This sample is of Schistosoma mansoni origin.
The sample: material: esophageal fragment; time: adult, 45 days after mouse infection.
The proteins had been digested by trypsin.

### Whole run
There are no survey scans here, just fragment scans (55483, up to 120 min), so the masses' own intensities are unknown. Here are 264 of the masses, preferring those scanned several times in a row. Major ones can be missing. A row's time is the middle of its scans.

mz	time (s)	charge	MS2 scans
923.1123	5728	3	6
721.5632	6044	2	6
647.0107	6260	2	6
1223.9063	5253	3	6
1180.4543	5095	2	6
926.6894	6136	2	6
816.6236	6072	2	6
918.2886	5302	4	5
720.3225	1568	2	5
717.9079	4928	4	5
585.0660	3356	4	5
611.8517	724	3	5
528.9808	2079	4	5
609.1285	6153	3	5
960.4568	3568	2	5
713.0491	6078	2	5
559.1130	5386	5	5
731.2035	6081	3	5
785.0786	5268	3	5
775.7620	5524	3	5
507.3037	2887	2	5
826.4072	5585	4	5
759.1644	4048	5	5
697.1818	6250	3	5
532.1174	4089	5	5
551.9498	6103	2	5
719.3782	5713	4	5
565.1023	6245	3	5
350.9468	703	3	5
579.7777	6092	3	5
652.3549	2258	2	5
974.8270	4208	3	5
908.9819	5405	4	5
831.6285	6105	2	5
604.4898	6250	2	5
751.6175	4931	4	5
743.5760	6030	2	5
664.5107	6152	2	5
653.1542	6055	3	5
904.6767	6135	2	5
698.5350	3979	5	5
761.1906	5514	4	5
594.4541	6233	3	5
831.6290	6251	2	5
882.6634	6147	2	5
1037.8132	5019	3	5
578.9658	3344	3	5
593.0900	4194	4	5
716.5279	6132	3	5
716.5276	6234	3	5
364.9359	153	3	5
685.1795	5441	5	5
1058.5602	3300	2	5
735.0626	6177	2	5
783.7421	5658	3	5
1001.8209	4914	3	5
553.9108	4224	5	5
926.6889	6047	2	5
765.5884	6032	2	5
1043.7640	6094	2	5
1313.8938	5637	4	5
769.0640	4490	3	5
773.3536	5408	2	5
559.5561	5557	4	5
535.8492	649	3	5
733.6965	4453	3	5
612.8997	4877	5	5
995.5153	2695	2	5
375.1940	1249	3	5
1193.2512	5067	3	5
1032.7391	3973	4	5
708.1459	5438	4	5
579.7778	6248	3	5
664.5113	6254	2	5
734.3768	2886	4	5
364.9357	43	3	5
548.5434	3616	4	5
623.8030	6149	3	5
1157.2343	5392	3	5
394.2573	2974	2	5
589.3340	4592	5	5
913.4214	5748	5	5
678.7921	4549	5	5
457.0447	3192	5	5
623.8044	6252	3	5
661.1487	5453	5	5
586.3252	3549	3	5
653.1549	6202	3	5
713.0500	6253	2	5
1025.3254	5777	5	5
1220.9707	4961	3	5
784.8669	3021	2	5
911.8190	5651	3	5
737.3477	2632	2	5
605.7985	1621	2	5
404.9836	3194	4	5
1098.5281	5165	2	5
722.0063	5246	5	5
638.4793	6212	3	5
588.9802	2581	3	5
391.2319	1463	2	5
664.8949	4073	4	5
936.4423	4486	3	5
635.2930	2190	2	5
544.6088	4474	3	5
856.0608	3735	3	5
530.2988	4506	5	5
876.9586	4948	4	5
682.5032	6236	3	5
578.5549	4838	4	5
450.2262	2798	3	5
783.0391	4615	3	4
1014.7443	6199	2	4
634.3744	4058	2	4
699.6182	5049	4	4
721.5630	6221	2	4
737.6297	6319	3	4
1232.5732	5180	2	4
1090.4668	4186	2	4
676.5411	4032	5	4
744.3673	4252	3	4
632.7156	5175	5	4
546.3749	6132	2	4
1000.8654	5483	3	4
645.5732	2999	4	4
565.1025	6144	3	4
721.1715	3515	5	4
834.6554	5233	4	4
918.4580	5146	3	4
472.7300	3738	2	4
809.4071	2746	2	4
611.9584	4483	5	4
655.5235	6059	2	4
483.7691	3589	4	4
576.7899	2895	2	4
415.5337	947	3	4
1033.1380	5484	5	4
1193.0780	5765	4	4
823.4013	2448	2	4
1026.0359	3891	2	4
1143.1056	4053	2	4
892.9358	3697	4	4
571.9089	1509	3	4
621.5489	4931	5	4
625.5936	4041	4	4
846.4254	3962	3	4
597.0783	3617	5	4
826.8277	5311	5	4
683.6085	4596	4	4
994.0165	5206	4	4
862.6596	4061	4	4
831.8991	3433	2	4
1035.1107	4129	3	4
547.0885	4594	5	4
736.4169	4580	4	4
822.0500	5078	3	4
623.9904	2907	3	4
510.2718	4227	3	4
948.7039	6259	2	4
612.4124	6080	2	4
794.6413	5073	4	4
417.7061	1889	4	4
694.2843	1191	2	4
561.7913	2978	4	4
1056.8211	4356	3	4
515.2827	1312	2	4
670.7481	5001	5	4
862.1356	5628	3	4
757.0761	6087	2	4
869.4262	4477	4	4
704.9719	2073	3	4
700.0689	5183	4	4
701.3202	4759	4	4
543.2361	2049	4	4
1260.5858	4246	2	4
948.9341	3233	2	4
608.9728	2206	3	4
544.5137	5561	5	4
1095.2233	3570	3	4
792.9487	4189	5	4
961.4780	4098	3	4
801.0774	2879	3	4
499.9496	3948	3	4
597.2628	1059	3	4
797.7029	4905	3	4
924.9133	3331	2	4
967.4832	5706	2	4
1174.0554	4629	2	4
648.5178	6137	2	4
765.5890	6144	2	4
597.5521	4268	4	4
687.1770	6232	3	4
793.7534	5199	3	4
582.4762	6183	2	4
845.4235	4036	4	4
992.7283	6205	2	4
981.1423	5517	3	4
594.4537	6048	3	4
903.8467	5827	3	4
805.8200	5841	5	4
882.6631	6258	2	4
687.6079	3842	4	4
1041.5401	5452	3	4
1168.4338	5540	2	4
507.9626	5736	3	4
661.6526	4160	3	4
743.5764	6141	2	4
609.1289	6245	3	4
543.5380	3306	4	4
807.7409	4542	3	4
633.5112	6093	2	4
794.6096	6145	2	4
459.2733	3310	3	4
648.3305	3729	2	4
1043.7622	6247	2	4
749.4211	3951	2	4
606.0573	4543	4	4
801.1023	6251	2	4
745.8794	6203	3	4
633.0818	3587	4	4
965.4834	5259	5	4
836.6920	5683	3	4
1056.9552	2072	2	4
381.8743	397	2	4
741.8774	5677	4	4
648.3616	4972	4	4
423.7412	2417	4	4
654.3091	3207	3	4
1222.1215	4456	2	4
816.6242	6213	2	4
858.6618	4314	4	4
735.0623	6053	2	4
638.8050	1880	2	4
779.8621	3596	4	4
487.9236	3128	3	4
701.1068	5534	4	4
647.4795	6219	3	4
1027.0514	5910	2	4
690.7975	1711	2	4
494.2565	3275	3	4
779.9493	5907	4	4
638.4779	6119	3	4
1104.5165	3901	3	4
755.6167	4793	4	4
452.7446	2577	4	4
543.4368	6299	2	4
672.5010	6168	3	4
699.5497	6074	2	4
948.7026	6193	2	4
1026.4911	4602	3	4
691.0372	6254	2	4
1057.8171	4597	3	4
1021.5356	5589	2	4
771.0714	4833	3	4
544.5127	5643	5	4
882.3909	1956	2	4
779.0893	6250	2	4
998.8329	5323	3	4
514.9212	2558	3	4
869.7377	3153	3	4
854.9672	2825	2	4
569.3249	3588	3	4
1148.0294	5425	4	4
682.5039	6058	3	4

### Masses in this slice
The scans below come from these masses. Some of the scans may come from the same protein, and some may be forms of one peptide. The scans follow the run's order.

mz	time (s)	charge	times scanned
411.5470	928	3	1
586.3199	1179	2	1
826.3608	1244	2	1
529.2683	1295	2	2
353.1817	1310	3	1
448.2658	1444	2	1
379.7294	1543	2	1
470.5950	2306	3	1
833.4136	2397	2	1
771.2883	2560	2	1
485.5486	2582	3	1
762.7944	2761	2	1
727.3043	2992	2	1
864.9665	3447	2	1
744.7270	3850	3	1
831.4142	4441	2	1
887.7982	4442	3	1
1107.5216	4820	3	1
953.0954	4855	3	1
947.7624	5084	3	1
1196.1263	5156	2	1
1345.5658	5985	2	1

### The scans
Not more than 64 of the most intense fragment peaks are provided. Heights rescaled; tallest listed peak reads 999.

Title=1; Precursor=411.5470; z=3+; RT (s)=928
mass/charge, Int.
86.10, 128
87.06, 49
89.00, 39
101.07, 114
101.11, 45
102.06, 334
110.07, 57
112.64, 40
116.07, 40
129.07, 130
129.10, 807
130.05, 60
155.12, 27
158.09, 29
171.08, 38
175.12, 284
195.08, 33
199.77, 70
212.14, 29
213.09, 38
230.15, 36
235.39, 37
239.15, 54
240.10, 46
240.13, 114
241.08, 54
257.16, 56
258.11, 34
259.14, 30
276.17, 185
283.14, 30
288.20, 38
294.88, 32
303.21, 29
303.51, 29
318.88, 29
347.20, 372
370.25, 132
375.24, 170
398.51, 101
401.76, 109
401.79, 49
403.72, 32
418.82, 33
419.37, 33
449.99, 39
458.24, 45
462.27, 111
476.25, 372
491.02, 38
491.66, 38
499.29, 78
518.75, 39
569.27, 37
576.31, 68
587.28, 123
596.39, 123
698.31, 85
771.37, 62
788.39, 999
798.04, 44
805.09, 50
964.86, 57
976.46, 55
Interpretation: TNTKPDNSSLR
Conf.: high
Source protein: Putative lim domain (A0A3Q0KQT0)
Fragment annotation: [(86.10, "immonium L/I"), (87.06, "immonium N"), (101.11, "immonium K"), (158.09, "y1-NH3"), (175.12, "y1"), (288.20, "y2"), (375.24, "y3"), (462.27, "y4"), (576.31, "y5"), (771.37, "b7"), (788.39, "y7")]
Probable co-eluting peptide: KQIEEQEATR, 3+, precursor 411.21. Ions: b2 257.16, y2 276.17, y3 347.20, b3 370.25, y4 476.25, b4 499.29

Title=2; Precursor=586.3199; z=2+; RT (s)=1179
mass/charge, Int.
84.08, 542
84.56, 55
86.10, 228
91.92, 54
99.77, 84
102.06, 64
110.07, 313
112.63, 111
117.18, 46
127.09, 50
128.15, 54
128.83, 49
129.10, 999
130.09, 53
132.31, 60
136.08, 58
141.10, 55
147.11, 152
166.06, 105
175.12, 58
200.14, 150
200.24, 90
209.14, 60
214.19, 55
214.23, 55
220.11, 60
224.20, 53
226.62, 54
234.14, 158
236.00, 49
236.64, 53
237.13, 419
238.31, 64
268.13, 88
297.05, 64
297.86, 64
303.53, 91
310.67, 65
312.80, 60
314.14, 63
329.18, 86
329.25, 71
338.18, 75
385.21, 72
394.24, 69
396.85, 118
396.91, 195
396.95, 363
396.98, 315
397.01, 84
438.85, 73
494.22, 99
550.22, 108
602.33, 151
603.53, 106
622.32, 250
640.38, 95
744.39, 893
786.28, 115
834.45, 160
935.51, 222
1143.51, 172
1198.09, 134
Interpretation: VHTHGHGVLSK
Conf.: very high
Source protein: peptidylglycine monooxygenase (Q86QQ6)
Fragment annotation: [(84.08, "immonium K-NH3"), (86.10, "immonium L/I"), (110.07, "immonium H"), (129.10, "y1-H2O"), (130.09, "y1-NH3"), (147.11, "y1"), (209.14, "a2"), (234.14, "y2"), (237.13, "b2"), (338.18, "b3"), (640.38, "y6"), (834.45, "y8"), (935.51, "y9")]

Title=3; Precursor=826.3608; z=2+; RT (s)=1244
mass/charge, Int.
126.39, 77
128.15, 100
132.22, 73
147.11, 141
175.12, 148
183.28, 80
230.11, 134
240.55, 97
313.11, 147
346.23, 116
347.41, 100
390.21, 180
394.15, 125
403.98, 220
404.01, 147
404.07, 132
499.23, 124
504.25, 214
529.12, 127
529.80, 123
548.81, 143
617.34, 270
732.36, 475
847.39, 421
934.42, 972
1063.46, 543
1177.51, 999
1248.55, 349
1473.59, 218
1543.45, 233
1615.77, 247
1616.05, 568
Interpretation: SSTQANESDDLNSQR
Conf.: very high
Source protein: YTH domain-containing protein (A0A3Q0KD48)
Fragment annotation: [(175.12, "y1"), (230.11, "internal TQ"), (390.21, "y3"), (504.25, "y4"), (617.34, "y5"), (732.36, "y6"), (847.39, "y7"), (934.42, "y8"), (1063.46, "y9"), (1177.51, "y10"), (1248.55, "y11")]

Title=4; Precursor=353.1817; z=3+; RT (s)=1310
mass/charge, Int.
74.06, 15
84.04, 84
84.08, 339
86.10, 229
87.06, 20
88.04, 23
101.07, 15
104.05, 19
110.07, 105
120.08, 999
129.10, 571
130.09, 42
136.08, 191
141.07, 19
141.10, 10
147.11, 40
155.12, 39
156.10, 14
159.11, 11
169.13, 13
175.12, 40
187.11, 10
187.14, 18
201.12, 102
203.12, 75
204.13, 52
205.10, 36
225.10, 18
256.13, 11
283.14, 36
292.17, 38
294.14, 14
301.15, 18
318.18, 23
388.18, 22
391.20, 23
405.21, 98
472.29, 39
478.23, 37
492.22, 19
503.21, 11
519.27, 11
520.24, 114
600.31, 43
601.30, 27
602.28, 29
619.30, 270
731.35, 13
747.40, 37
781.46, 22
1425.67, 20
Interpretation: FYKVDSNGK
Conf.: very high
Source protein: a variant or close relative of Ubiquitin-ribosomal protein eS31 fusion protein (c12516_g1_i1, A0A146MG63)
Fragment annotation: [(74.06, "y1++"), (84.08, "immonium K-NH3"), (87.06, "immonium N"), (88.04, "immonium D"), (120.08, "immonium F"), (129.10, "y1-H2O"), (130.09, "y1-NH3"), (136.08, "immonium Y"), (147.11, "y1"), (187.11, "y2-NH3"), (204.13, "y2"), (283.14, "a2"), (292.17, "internal YK"), (301.15, "y3-NH3"), (318.18, "y3"), (388.18, "y4-NH3"), (405.21, "y4"), (503.21, "y5-NH3"), (520.24, "y5"), (601.30, "y6-H2O"), (602.28, "y6-NH3"), (619.30, "y6"), (747.40, "y7")]

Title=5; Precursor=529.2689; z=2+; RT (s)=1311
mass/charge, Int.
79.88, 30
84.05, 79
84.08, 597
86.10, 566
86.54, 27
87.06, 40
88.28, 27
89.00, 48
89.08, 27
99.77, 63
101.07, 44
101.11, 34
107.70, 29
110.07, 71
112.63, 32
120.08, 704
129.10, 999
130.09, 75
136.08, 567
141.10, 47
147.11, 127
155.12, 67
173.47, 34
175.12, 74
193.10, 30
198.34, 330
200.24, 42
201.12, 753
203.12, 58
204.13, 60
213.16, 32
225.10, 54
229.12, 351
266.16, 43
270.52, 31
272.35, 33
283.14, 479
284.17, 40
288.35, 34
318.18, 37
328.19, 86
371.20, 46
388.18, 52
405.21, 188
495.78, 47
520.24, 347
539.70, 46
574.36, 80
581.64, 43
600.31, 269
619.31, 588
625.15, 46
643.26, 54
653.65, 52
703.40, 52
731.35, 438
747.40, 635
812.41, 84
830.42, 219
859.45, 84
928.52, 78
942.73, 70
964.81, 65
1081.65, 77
The same neutral mass as scan 4, at another charge and at about the same time. The peaks in common include scan 4's y1, y2, y3, y4, y5, y6 and y7.
Interpretation: FYKVDSNGK
Conf.: very high
Source protein: a variant or close relative of Ubiquitin-ribosomal protein eS31 fusion protein (c12516_g1_i1, A0A146MG63)
Fragment annotation: [(84.08, "immonium K-NH3"), (87.06, "immonium N"), (101.11, "immonium K"), (120.08, "immonium F"), (129.10, "y1-H2O"), (130.09, "y1-NH3"), (136.08, "immonium Y"), (147.11, "y1"), (204.13, "y2"), (283.14, "a2"), (318.18, "y3"), (388.18, "y4-NH3"), (405.21, "y4"), (520.24, "y5"), (619.31, "y6"), (747.40, "y7")]

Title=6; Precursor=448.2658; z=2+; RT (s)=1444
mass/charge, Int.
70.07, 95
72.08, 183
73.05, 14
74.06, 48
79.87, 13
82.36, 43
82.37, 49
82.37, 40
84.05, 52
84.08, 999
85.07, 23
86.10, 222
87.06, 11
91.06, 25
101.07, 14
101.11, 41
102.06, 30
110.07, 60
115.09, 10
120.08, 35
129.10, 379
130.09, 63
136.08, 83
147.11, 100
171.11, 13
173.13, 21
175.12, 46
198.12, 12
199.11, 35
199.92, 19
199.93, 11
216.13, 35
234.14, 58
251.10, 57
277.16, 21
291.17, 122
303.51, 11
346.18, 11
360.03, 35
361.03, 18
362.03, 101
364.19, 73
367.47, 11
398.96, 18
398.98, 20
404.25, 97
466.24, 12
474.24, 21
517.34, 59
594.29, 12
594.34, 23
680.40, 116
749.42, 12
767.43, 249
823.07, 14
Interpretation: KSYLIGSK
Conf.: very high
Source protein: peptidylglycine monooxygenase (Q86QQ6)
Fragment annotation: [(84.08, "immonium K-NH3"), (86.10, "immonium L/I"), (101.11, "a1"), (129.10, "y1-H2O"), (130.09, "y1-NH3"), (136.08, "immonium Y"), (147.11, "y1"), (198.12, "b2-H2O"), (199.11, "b2-NH3"), (216.13, "b2"), (234.14, "y2"), (291.17, "y3"), (346.18, "internal SYL-H2O"), (364.19, "internal SYL"), (404.25, "y4"), (517.34, "y5"), (680.40, "y6"), (749.42, "b7"), (767.43, "y7")]

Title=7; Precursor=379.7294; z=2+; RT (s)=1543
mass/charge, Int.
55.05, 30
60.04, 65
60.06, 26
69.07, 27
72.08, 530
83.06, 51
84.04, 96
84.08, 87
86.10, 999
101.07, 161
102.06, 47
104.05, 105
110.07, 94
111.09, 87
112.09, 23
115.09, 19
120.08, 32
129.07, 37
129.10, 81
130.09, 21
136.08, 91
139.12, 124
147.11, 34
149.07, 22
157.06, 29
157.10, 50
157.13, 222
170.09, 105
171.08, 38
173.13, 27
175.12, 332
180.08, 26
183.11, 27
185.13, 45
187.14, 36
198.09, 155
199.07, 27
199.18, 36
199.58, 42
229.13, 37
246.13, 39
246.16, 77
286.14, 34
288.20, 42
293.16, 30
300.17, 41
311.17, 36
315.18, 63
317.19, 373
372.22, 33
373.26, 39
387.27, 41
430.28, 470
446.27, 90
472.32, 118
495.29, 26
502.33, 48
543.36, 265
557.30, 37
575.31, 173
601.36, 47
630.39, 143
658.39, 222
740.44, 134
Interpretation: QSIIAAR
Conf.: very high
Source protein: peptidylglycine monooxygenase (Q86QQ6)
Fragment annotation: [(60.04, "immonium S"), (84.04, "immonium Q-NH3"), (86.10, "immonium L/I"), (101.07, "a1"), (112.09, "immonium R-NH3"), (157.13, "internal IA-CO"), (175.12, "y1"), (185.13, "internal IA"), (198.09, "b2-H2O"), (199.07, "b2-NH3"), (229.13, "y2-NH3"), (246.16, "y2"), (300.17, "y3-NH3"), (311.17, "b3-H2O"), (317.19, "y3"), (430.28, "y4"), (495.29, "b5-H2O"), (543.36, "y5"), (630.39, "y6")]

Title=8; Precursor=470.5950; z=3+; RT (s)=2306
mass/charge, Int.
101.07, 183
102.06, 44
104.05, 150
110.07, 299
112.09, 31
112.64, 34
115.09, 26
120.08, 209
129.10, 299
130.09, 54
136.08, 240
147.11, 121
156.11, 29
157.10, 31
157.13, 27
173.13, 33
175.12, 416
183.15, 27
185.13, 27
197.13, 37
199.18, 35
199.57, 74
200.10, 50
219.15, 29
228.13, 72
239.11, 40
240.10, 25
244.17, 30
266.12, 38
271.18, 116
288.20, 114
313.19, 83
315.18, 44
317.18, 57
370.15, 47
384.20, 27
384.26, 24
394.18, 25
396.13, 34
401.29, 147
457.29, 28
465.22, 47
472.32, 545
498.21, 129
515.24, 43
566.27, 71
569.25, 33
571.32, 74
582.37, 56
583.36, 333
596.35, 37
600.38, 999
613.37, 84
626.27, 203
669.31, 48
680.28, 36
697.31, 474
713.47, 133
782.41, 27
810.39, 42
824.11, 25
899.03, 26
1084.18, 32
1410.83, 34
Interpretation: MTHQQAIQAIIR
Conf.: very high
Source protein: Putative lim domain (A0A3Q0KQT0)
Fragment annotation: [(101.07, "immonium Q"), (104.05, "immonium M"), (110.07, "immonium H"), (112.09, "immonium R-NH3"), (157.13, "internal AI-CO"), (175.12, "y1"), (185.13, "internal AI"), (200.10, "internal QA"), (239.11, "internal TH"), (266.12, "internal HQ"), (271.18, "y2-NH3"), (288.20, "y2"), (313.19, "internal QAI"), (370.15, "b3"), (384.26, "y3-NH3"), (394.18, "internal HQQ"), (401.29, "y3"), (465.22, "internal HQQA"), (472.32, "y4"), (498.21, "b4"), (583.36, "y5-NH3"), (600.38, "y5"), (626.27, "b5"), (669.31, "a6"), (680.28, "b6-NH3"), (697.31, "b6"), (713.47, "y6"), (810.39, "b7")]

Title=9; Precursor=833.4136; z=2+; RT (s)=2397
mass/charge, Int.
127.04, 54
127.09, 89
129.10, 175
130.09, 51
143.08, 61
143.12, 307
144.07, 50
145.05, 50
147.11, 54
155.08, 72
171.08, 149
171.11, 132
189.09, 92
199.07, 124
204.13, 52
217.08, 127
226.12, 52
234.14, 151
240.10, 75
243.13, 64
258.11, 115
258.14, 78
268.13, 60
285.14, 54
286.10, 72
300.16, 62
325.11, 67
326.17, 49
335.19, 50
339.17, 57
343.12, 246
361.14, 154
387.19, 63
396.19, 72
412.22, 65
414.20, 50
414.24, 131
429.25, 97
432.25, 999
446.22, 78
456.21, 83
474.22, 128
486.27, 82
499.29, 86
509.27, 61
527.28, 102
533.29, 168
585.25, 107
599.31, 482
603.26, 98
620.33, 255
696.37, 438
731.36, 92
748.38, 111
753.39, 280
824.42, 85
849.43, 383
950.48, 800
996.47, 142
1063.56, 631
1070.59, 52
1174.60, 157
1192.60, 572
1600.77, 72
Interpretation: DTSGLELTTQSTPTSK
Conf.: very high
Source protein: peptidylglycine monooxygenase (Q86QQ6)
Fragment annotation: [(129.10, "y1-H2O"), (130.09, "y1-NH3"), (143.12, "internal GL-CO"), (147.11, "y1"), (171.11, "internal GL"), (189.09, "a2"), (199.07, "b2-H2O"), (217.08, "b2"), (234.14, "y2"), (243.13, "internal LE"), (258.14, "internal SGL"), (286.10, "b3-H2O"), (300.16, "internal GLE"), (335.19, "y3"), (343.12, "b4-H2O"), (361.14, "b4"), (387.19, "internal SGLE"), (414.20, "internal QSTP"), (414.24, "y4-H2O"), (432.25, "y4"), (446.22, "a5"), (456.21, "b5-H2O"), (474.22, "b5"), (533.29, "y5"), (585.25, "b6-H2O"), (603.26, "b6"), (620.33, "y6"), (731.36, "y7-NH3"), (748.38, "y7"), (849.43, "y8"), (950.48, "y9"), (1063.56, "y10"), (1174.60, "y11-H2O"), (1192.60, "y11")]

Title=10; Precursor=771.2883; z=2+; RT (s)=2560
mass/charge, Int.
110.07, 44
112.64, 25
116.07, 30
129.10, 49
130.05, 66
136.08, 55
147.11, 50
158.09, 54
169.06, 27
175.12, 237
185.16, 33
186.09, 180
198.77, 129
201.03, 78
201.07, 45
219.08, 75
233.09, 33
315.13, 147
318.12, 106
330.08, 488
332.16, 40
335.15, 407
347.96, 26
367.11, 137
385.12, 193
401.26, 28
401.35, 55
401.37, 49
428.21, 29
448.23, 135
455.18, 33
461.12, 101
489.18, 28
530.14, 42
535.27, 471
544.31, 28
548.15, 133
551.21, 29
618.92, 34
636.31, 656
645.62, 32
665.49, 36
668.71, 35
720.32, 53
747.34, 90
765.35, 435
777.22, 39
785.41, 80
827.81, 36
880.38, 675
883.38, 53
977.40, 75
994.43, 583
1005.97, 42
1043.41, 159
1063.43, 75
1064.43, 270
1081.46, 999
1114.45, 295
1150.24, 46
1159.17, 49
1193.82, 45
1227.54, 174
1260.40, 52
Interpretation: C[Pyro-carbamidomethyl]GEMSNDETSIC[Carbamidomethyl]R
Conf.: moderate
Source protein: peptidylglycine monooxygenase (Q86QQ6), if the peptide is right
Fragment annotation: [(158.09, "y1-NH3"), (175.12, "y1"), (201.03, "b2"), (201.07, "internal MS-H2O"), (219.08, "internal MS"), (318.12, "y2-NH3"), (330.08, "b3"), (335.15, "y2"), (448.23, "y3"), (461.12, "b4"), (530.14, "b5-H2O"), (535.27, "y4"), (548.15, "b5"), (636.31, "y5"), (747.34, "y6-H2O"), (765.35, "y6"), (777.22, "b7"), (880.38, "y7"), (977.40, "y8-NH3"), (994.43, "y8"), (1064.43, "y9-NH3"), (1081.46, "y9")]

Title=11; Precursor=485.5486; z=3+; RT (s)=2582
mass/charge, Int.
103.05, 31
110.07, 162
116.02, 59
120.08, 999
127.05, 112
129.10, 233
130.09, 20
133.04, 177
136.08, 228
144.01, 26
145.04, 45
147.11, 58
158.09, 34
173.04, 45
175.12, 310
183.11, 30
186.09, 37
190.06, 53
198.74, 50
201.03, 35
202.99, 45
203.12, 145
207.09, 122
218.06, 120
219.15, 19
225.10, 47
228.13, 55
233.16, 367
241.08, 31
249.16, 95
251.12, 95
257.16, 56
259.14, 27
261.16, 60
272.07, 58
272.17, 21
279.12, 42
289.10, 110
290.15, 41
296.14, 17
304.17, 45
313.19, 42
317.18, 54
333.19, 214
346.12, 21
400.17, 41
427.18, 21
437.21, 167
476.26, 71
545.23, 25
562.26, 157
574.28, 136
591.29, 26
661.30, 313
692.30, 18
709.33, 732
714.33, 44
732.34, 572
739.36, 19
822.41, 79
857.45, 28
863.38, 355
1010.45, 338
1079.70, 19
Interpretation: C[Carbamidomethyl]GAGVFMASHFDR
Conf.: very high
Source protein: Ubiquitin-ribosomal protein eS31 fusion protein (c12516_g1_i1, A0A146MG63)
Fragment annotation: [(110.07, "immonium H"), (120.08, "immonium F"), (133.04, "a1"), (158.09, "y1-NH3"), (175.12, "y1"), (186.09, "internal GAG"), (190.06, "a2"), (207.09, "internal SH-H2O"), (218.06, "b2"), (225.10, "internal SH"), (228.13, "internal AGV"), (251.12, "internal FM-CO"), (279.12, "internal FM"), (289.10, "b3"), (290.15, "y2"), (296.14, "internal ASH"), (304.17, "internal GVF"), (346.12, "b4"), (400.17, "internal HFD"), (427.18, "b5-H2O"), (437.21, "y3"), (661.30, "y5"), (714.33, "y6-H2O"), (732.34, "y6"), (863.38, "y7"), (1010.45, "y8")]

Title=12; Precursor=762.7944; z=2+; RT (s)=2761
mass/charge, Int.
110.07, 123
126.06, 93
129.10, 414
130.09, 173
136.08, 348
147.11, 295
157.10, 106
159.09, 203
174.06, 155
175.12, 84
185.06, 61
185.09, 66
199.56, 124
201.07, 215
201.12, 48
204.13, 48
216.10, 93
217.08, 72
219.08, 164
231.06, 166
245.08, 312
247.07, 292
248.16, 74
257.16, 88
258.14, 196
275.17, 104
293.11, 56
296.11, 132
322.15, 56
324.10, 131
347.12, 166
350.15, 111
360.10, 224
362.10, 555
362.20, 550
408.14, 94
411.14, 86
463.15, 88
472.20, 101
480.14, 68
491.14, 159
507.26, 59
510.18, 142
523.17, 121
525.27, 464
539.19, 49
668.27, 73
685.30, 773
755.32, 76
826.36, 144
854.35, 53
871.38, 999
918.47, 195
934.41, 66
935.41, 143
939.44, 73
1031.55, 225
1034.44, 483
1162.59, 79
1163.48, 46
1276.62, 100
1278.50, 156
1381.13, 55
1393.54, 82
Interpretation: MDDEYWC[Carbamidomethyl]YSQK
Conf.: very high
Source protein: peptidylglycine monooxygenase (Q86QQ6)
Fragment annotation: [(129.10, "y1-H2O"), (130.09, "y1-NH3"), (136.08, "immonium Y"), (147.11, "y1"), (159.09, "immonium W"), (216.10, "internal SQ"), (217.08, "internal DE-CO"), (219.08, "a2"), (231.06, "internal DD"), (245.08, "internal DE"), (247.07, "b2"), (257.16, "y2-H2O"), (258.14, "y2-NH3"), (275.17, "y2"), (293.11, "internal EY"), (296.11, "internal C[Carbamidomethyl]Y-CO"), (322.15, "internal YW-CO"), (324.10, "internal C[Carbamidomethyl]Y"), (347.12, "internal WC[Carbamidomethyl]"), (350.15, "internal YW"), (360.10, "internal DDE"), (362.10, "b3"), (362.20, "y3"), (408.14, "internal DEY"), (411.14, "internal C[Carbamidomethyl]YS"), (463.15, "a4"), (491.14, "b4"), (507.26, "y4-H2O"), (510.18, "internal YWC[Carbamidomethyl]"), (523.17, "internal DDEY"), (525.27, "y4"), (539.19, "internal C[Carbamidomethyl]YSQ"), (668.27, "y5-NH3"), (685.30, "y5"), (854.35, "y6-NH3"), (871.38, "y6"), (1034.44, "y7"), (1163.48, "y8"), (1278.50, "y9"), (1393.54, "y10")]
Probable co-eluting peptide: SPTADILATGDDYGK, 2+, precursor 762.37. Ions: b2 185.09, y2 204.13, b5 472.20, y7 755.32, y8 826.36, y9 939.44

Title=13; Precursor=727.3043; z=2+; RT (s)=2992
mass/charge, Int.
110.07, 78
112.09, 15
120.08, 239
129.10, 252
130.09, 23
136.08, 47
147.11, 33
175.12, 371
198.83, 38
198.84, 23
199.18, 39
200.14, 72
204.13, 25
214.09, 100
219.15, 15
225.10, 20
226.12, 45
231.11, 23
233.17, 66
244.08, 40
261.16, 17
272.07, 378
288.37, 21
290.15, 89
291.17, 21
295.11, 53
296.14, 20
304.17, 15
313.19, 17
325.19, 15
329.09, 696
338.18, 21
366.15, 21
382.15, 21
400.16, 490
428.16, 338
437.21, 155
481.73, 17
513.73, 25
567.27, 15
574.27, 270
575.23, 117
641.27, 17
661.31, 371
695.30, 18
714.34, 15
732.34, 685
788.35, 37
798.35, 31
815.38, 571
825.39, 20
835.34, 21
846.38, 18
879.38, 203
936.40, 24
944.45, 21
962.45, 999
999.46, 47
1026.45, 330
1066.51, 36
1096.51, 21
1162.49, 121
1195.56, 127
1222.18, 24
Against scan 11, this peptide measures about 1.03 Da lighter. The peaks in common include that scan's y1, y2, y3, y5 and y6.
Interpretation: C[Pyro-carbamidomethyl]GAGVFM[Oxidation]ASHFDR
Conf.: moderate
Source protein: Ubiquitin-ribosomal protein eS31 fusion protein (c12516_g1_i1, A0A146MG63), if the peptide is right
Fragment annotation: [(110.07, "immonium H"), (112.09, "immonium R-NH3"), (120.08, "immonium F"), (175.12, "y1"), (225.10, "internal SH"), (244.08, "a3"), (272.07, "b3"), (290.15, "y2"), (295.11, "internal FM[Oxidation]"), (296.14, "internal ASH"), (304.17, "internal GVF"), (329.09, "b4"), (366.15, "internal FM[Oxidation]A"), (400.16, "a5"), (428.16, "b5"), (437.21, "y3"), (481.73, "y8-CH4SO++"), (513.73, "y8++"), (574.27, "y4"), (575.23, "b6"), (661.31, "y5"), (695.30, "parent-CH4SO++"), (732.34, "y6"), (815.38, "y7-CH4SO"), (879.38, "y7"), (962.45, "y8-CH4SO"), (1026.45, "y8")]

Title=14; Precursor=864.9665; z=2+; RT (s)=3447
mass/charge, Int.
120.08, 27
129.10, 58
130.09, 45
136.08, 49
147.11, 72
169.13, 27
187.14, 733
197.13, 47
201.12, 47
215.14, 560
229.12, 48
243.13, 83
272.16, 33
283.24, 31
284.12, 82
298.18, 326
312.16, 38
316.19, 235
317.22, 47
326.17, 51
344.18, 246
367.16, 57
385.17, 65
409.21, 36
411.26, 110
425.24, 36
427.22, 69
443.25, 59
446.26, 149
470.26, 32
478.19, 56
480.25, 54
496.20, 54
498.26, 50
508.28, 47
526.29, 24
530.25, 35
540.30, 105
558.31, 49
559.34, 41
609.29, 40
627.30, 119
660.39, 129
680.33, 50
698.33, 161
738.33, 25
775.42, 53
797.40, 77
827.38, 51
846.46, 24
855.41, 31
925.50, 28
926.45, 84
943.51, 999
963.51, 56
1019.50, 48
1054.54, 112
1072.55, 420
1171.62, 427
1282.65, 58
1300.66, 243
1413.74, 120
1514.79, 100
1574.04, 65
Interpretation: TITLEVEPADTIEAVK
Conf.: very high
Source protein: a variant or close relative of Ubiquitin-ribosomal protein eS31 fusion protein (c12516_g1_i1, A0A146MG63)
Fragment annotation: [(129.10, "y1-H2O"), (130.09, "y1-NH3"), (147.11, "y1"), (187.14, "a2"), (197.13, "b2-H2O"), (201.12, "internal EV-CO"), (215.14, "b2"), (229.12, "internal EV"), (243.13, "internal LE"), (284.12, "internal PAD"), (298.18, "b3-H2O"), (316.19, "b3"), (317.22, "y3"), (326.17, "internal VEP"), (344.18, "internal TLE"), (385.17, "internal PADT"), (411.26, "b4-H2O"), (443.25, "internal TLEV"), (446.26, "y4"), (498.26, "internal PADTI"), (540.30, "b5-H2O"), (558.31, "b5"), (559.34, "y5"), (627.30, "internal PADTIE"), (660.39, "y6"), (775.42, "y7"), (846.46, "y8"), (925.50, "y9-H2O"), (943.51, "y9"), (1054.54, "y10-H2O"), (1072.55, "y10"), (1171.62, "y11"), (1282.65, "y12-H2O"), (1300.66, "y12"), (1413.74, "y13"), (1514.79, "y14")]

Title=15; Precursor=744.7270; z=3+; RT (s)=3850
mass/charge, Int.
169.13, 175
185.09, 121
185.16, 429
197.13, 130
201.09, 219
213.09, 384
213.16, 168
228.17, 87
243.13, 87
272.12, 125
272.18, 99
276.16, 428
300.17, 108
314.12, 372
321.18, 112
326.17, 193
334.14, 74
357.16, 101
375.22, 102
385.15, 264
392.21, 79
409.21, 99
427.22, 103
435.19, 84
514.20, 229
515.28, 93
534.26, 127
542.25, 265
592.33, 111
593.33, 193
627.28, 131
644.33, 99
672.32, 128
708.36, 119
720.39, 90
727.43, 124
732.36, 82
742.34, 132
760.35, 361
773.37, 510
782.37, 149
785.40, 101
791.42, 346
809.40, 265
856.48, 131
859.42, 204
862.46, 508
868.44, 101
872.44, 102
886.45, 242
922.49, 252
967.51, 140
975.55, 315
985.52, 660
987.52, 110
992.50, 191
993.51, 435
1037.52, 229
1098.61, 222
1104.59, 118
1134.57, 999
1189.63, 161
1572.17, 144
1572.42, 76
Interpretation: IVTKDGIEELPDLTDFAVKE
Conf.: very high
Source protein: Proteasome subunit beta (A0A3Q0KHT5)
Fragment annotation: [(185.16, "a2"), (213.16, "b2"), (276.16, "y2"), (326.17, "internal LPD"), (334.14, "internal DFA"), (375.22, "y3"), (427.22, "internal PDLT"), (435.19, "internal TDFA"), (542.25, "internal PDLTD"), (593.33, "y5"), (708.36, "y6"), (727.43, "b7"), (809.40, "y7"), (856.48, "b8"), (922.49, "y8"), (967.51, "b9-H2O"), (985.52, "b9"), (1037.52, "y9"), (1098.61, "b10"), (1134.57, "y10")]

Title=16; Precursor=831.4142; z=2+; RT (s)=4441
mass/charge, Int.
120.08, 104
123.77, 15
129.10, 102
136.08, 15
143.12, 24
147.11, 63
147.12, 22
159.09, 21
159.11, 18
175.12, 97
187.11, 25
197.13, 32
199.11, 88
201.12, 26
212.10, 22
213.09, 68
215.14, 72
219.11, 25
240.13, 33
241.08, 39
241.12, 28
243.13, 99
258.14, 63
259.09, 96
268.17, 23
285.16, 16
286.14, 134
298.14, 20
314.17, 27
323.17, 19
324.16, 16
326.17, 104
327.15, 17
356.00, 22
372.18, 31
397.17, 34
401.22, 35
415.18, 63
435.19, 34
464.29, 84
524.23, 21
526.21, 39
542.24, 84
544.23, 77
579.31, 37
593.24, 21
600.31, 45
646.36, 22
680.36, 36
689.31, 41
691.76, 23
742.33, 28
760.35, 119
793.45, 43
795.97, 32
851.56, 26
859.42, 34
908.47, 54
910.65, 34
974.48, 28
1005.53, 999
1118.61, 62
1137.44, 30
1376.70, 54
Interpretation: DGIEELPDLTDFAVK
Conf.: very high
Source protein: Proteasome subunit beta (A0A3Q0KHT5)
Fragment annotation: [(120.08, "immonium F"), (129.10, "y1-H2O"), (147.11, "y1"), (197.13, "internal LT-H2O"), (213.09, "internal PD"), (215.14, "internal LT"), (219.11, "internal FA"), (241.08, "internal EE-H2O"), (243.13, "internal IE"), (258.14, "a3"), (259.09, "internal EE"), (286.14, "b3"), (326.17, "internal LPD"), (372.18, "internal IEE"), (397.17, "b4-H2O"), (415.18, "b4"), (435.19, "internal TDFA"), (464.29, "y4"), (526.21, "b5-H2O"), (542.24, "internal PDLTD"), (544.23, "b5"), (579.31, "y5"), (680.36, "y6"), (689.31, "internal PDLTDF"), (793.45, "y7"), (908.47, "y8"), (1005.53, "y9"), (1118.61, "y10"), (1376.70, "y12")]

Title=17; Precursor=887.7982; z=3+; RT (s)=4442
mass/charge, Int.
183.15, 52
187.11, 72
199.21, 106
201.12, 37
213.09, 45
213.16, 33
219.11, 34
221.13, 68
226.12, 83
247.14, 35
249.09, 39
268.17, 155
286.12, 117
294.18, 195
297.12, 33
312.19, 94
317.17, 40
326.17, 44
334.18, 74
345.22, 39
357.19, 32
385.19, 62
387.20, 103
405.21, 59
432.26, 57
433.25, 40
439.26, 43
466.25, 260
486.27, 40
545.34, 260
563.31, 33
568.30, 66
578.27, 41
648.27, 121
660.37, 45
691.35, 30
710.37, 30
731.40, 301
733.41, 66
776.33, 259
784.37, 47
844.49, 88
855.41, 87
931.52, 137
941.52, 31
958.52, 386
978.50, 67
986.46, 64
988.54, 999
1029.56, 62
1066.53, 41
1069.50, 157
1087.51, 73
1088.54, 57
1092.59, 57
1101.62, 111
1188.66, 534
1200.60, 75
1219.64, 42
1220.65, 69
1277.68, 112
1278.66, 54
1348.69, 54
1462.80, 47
Interpretation: GGRDFDQPLTISSVSLGSLADISGLR
Conf.: very high
Source protein: Putative lim domain (A0A3Q0KQT0)
Fragment annotation: [(187.11, "internal SV"), (201.12, "internal IS"), (226.12, "internal QP"), (294.18, "internal PLT-H2O"), (312.19, "internal PLT"), (345.22, "y3"), (432.26, "y4"), (545.34, "y5"), (648.27, "b6"), (660.37, "y6"), (731.40, "y7"), (776.33, "b7"), (844.49, "y8"), (931.52, "y9"), (986.46, "b9"), (988.54, "y10"), (1069.50, "b10-H2O"), (1087.51, "b10"), (1101.62, "y11"), (1188.66, "y12"), (1200.60, "b11")]
Probable co-eluting peptide: QGGALQQLSSLLGQSMR, 2+, precursor 887.47. Ions: y5 578.27, y6 691.35, y9 978.50, y11 1219.64

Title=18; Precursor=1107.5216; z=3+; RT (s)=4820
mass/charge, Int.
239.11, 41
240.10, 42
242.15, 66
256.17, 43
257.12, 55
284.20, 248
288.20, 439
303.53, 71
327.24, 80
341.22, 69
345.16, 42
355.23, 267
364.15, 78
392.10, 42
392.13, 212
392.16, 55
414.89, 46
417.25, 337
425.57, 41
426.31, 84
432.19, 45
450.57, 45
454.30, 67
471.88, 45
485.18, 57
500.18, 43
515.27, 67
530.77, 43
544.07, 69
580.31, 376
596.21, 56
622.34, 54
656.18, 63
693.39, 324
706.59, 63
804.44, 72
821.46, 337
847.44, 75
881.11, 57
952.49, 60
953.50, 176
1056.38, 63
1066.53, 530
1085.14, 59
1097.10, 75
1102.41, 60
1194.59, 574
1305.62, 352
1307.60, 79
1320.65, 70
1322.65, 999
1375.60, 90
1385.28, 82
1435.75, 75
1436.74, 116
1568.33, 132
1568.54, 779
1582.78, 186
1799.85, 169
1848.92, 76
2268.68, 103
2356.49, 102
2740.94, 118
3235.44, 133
Interpretation: VLAAVC[Carbamidomethyl]GESGDTSQFSEFIQQNMQLYEIR
Conf.: very high
Source protein: Proteasome subunit beta (A0A3Q0KHT5)
Fragment annotation: [(242.15, "internal IQ"), (256.17, "internal LAA"), (257.12, "internal QQ"), (284.20, "b3"), (288.20, "y2"), (327.24, "a4"), (355.23, "b4"), (364.15, "internal FSE"), (417.25, "y3"), (426.31, "a5"), (454.30, "b5"), (580.31, "y4"), (693.39, "y5"), (804.44, "y6-NH3"), (821.46, "y6"), (952.49, "y7"), (1066.53, "y8"), (1194.59, "y9"), (1305.62, "y10-NH3"), (1322.65, "y10"), (1375.60, "b14"), (1435.75, "y11"), (1436.74, "y11 iso1"), (1582.78, "y12")]

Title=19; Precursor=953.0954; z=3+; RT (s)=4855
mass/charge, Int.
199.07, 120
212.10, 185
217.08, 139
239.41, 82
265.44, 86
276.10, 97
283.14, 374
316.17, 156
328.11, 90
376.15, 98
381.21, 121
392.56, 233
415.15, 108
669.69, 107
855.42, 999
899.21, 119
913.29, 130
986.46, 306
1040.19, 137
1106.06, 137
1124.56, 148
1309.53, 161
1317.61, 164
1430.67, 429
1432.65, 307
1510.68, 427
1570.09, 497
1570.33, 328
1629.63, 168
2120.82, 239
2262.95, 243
Interpretation: ESESIVYSWAM[Oxidation]GAPAFEMPYDVSFK
Conf.: high
Source protein: peptidylglycine monooxygenase (Q86QQ6)
Fragment annotation: [(199.07, "b2-H2O"), (217.08, "b2"), (276.10, "internal AM[Oxidation]G"), (316.17, "internal PAF"), (328.11, "b3-H2O"), (376.15, "internal PYD"), (381.21, "y3"), (415.15, "b4-H2O"), (855.42, "y7"), (986.46, "y8"), (1430.67, "y12"), (2262.95, "b20")]

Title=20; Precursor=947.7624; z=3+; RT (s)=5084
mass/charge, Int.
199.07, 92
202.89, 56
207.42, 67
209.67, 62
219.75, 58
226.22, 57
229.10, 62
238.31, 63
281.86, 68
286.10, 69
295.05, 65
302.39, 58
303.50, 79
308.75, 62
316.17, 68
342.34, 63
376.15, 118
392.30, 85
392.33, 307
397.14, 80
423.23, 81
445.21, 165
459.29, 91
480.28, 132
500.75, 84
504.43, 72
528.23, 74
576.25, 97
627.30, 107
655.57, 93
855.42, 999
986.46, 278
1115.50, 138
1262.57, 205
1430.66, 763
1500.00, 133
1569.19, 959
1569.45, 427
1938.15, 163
Compared with scan 19, the neutral mass is about 16.00 Da lighter. Shared peaks include that scan's y7, y8 and y12.
Interpretation: ESESIVYSWAMGAPAFEMPYDVSFK
Conf.: high
Source protein: peptidylglycine monooxygenase (Q86QQ6)
Fragment annotation: [(199.07, "b2-H2O"), (229.10, "internal MP"), (376.15, "internal PYD"), (445.21, "internal PAFE"), (480.28, "y4"), (528.23, "b5-H2O"), (576.25, "internal PAFEM"), (627.30, "b6-H2O"), (855.42, "y7"), (986.46, "y8"), (1115.50, "y9"), (1262.57, "y10"), (1430.66, "y12")]

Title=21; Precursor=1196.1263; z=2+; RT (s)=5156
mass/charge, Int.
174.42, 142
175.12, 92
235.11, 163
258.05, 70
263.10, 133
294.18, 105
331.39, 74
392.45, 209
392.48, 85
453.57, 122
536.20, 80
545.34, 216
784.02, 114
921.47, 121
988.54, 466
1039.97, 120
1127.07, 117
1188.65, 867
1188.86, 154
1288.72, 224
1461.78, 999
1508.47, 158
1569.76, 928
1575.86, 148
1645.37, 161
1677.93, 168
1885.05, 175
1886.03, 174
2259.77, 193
Relative to scan 17, this peptide measures about 270.13 Da lighter. The peaks in common include scan 17's y5, y10 and y12.
Interpretation: DFDQPLTISSVSLGSLADISGLR
Conf.: high
Source protein: Putative lim domain (A0A3Q0KQT0)
Fragment annotation: [(175.12, "y1"), (235.11, "a2"), (263.10, "b2"), (545.34, "y5"), (988.54, "y10"), (1188.65, "y12"), (1461.78, "y15"), (1886.03, "y19")]

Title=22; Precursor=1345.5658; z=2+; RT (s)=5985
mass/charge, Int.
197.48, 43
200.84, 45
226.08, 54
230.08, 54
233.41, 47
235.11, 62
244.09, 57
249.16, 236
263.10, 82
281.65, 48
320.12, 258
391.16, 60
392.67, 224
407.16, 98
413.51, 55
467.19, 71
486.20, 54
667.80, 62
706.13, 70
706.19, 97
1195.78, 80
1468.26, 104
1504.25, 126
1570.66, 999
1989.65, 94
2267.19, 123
Interpretation: DFGFFNSDINDLFDNFENEYLD
Conf.: low
Source protein: peptidylglycine monooxygenase (Q86QQ6), if the peptide is right
Fragment annotation: [(235.11, "a2"), (263.10, "b2"), (320.12, "b3"), (467.19, "b4")]

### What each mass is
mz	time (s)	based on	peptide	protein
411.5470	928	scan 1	TNTKPDNSSLR	Putative lim domain (A0A3Q0KQT0)
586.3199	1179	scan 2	VHTHGHGVLSK	peptidylglycine monooxygenase (Q86QQ6)
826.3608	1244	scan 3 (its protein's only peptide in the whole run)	SSTQANESDDLNSQR	YTH domain-containing protein (A0A3Q0KD48) (rests on one peptide)
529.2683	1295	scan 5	FYKVDSNGK	a variant or close relative of Ubiquitin-ribosomal protein eS31 fusion protein (A0A146MG63)
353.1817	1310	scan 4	FYKVDSNGK	a variant or close relative of Ubiquitin-ribosomal protein eS31 fusion protein (A0A146MG63)
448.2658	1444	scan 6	KSYLIGSK	peptidylglycine monooxygenase (Q86QQ6)
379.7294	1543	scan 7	QSIIAAR	peptidylglycine monooxygenase (Q86QQ6)
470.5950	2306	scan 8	MTHQQAIQAIIR	Putative lim domain (A0A3Q0KQT0)
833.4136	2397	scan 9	DTSGLELTTQSTPTSK	peptidylglycine monooxygenase (Q86QQ6)
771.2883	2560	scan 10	C[Pyro-carbamidomethyl]GEMSNDETSIC[Carbamidomethyl]R (uncertain)	peptidylglycine monooxygenase (Q86QQ6), if the peptide is right
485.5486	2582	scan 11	C[Carbamidomethyl]GAGVFMASHFDR	Ubiquitin-ribosomal protein eS31 fusion protein (A0A146MG63)
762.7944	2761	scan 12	MDDEYWC[Carbamidomethyl]YSQK	peptidylglycine monooxygenase (Q86QQ6)
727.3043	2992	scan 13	C[Pyro-carbamidomethyl]GAGVFM[Oxidation]ASHFDR (uncertain)	Ubiquitin-ribosomal protein eS31 fusion protein (A0A146MG63), if the peptide is right
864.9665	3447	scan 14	TITLEVEPADTIEAVK	a variant or close relative of Ubiquitin-ribosomal protein eS31 fusion protein (A0A146MG63)
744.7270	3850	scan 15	IVTKDGIEELPDLTDFAVKE	Proteasome subunit beta (A0A3Q0KHT5)
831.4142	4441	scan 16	DGIEELPDLTDFAVK	Proteasome subunit beta (A0A3Q0KHT5)
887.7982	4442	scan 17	GGRDFDQPLTISSVSLGSLADISGLR	Putative lim domain (A0A3Q0KQT0)
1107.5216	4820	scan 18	VLAAVC[Carbamidomethyl]GESGDTSQFSEFIQQNMQLYEIR	Proteasome subunit beta (A0A3Q0KHT5)
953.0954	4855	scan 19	ESESIVYSWAM[Oxidation]GAPAFEMPYDVSFK	peptidylglycine monooxygenase (Q86QQ6)
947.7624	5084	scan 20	ESESIVYSWAMGAPAFEMPYDVSFK	peptidylglycine monooxygenase (Q86QQ6)
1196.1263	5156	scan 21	DFDQPLTISSVSLGSLADISGLR	Putative lim domain (A0A3Q0KQT0)
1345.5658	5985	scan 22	DFGFFNSDINDLFDNFENEYLD (uncertain)	peptidylglycine monooxygenase (Q86QQ6), if the peptide is right

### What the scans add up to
- Scans 1, 8, 17 and 21: 4 peptides of Putative lim domain (A0A3Q0KQT0). These scans cover residues 22-47, 63-74 and 210-220 of its 412 residues.
- Scans 2, 6, 7, 9, 12, 19 and 20: 6 peptides of peptidylglycine monooxygenase (Q86QQ6). These scans cover residues 36-46, 99-123, 149-164, 204-214, 222-229 and 250-256 of its 350 residues. Scans 10 and 22 may belong here too.
- Scans 4, 5, 11 and 14: 3 peptides of Ubiquitin-ribosomal protein eS31 fusion protein (c12516_g1_i1, A0A146MG63) or of its close relatives. Scan 13 may belong here too.
- Scans 15, 16 and 18: 3 peptides of Proteasome subunit beta (A0A3Q0KHT5). These scans cover residues 34-62 and 174-193 of its 193 residues.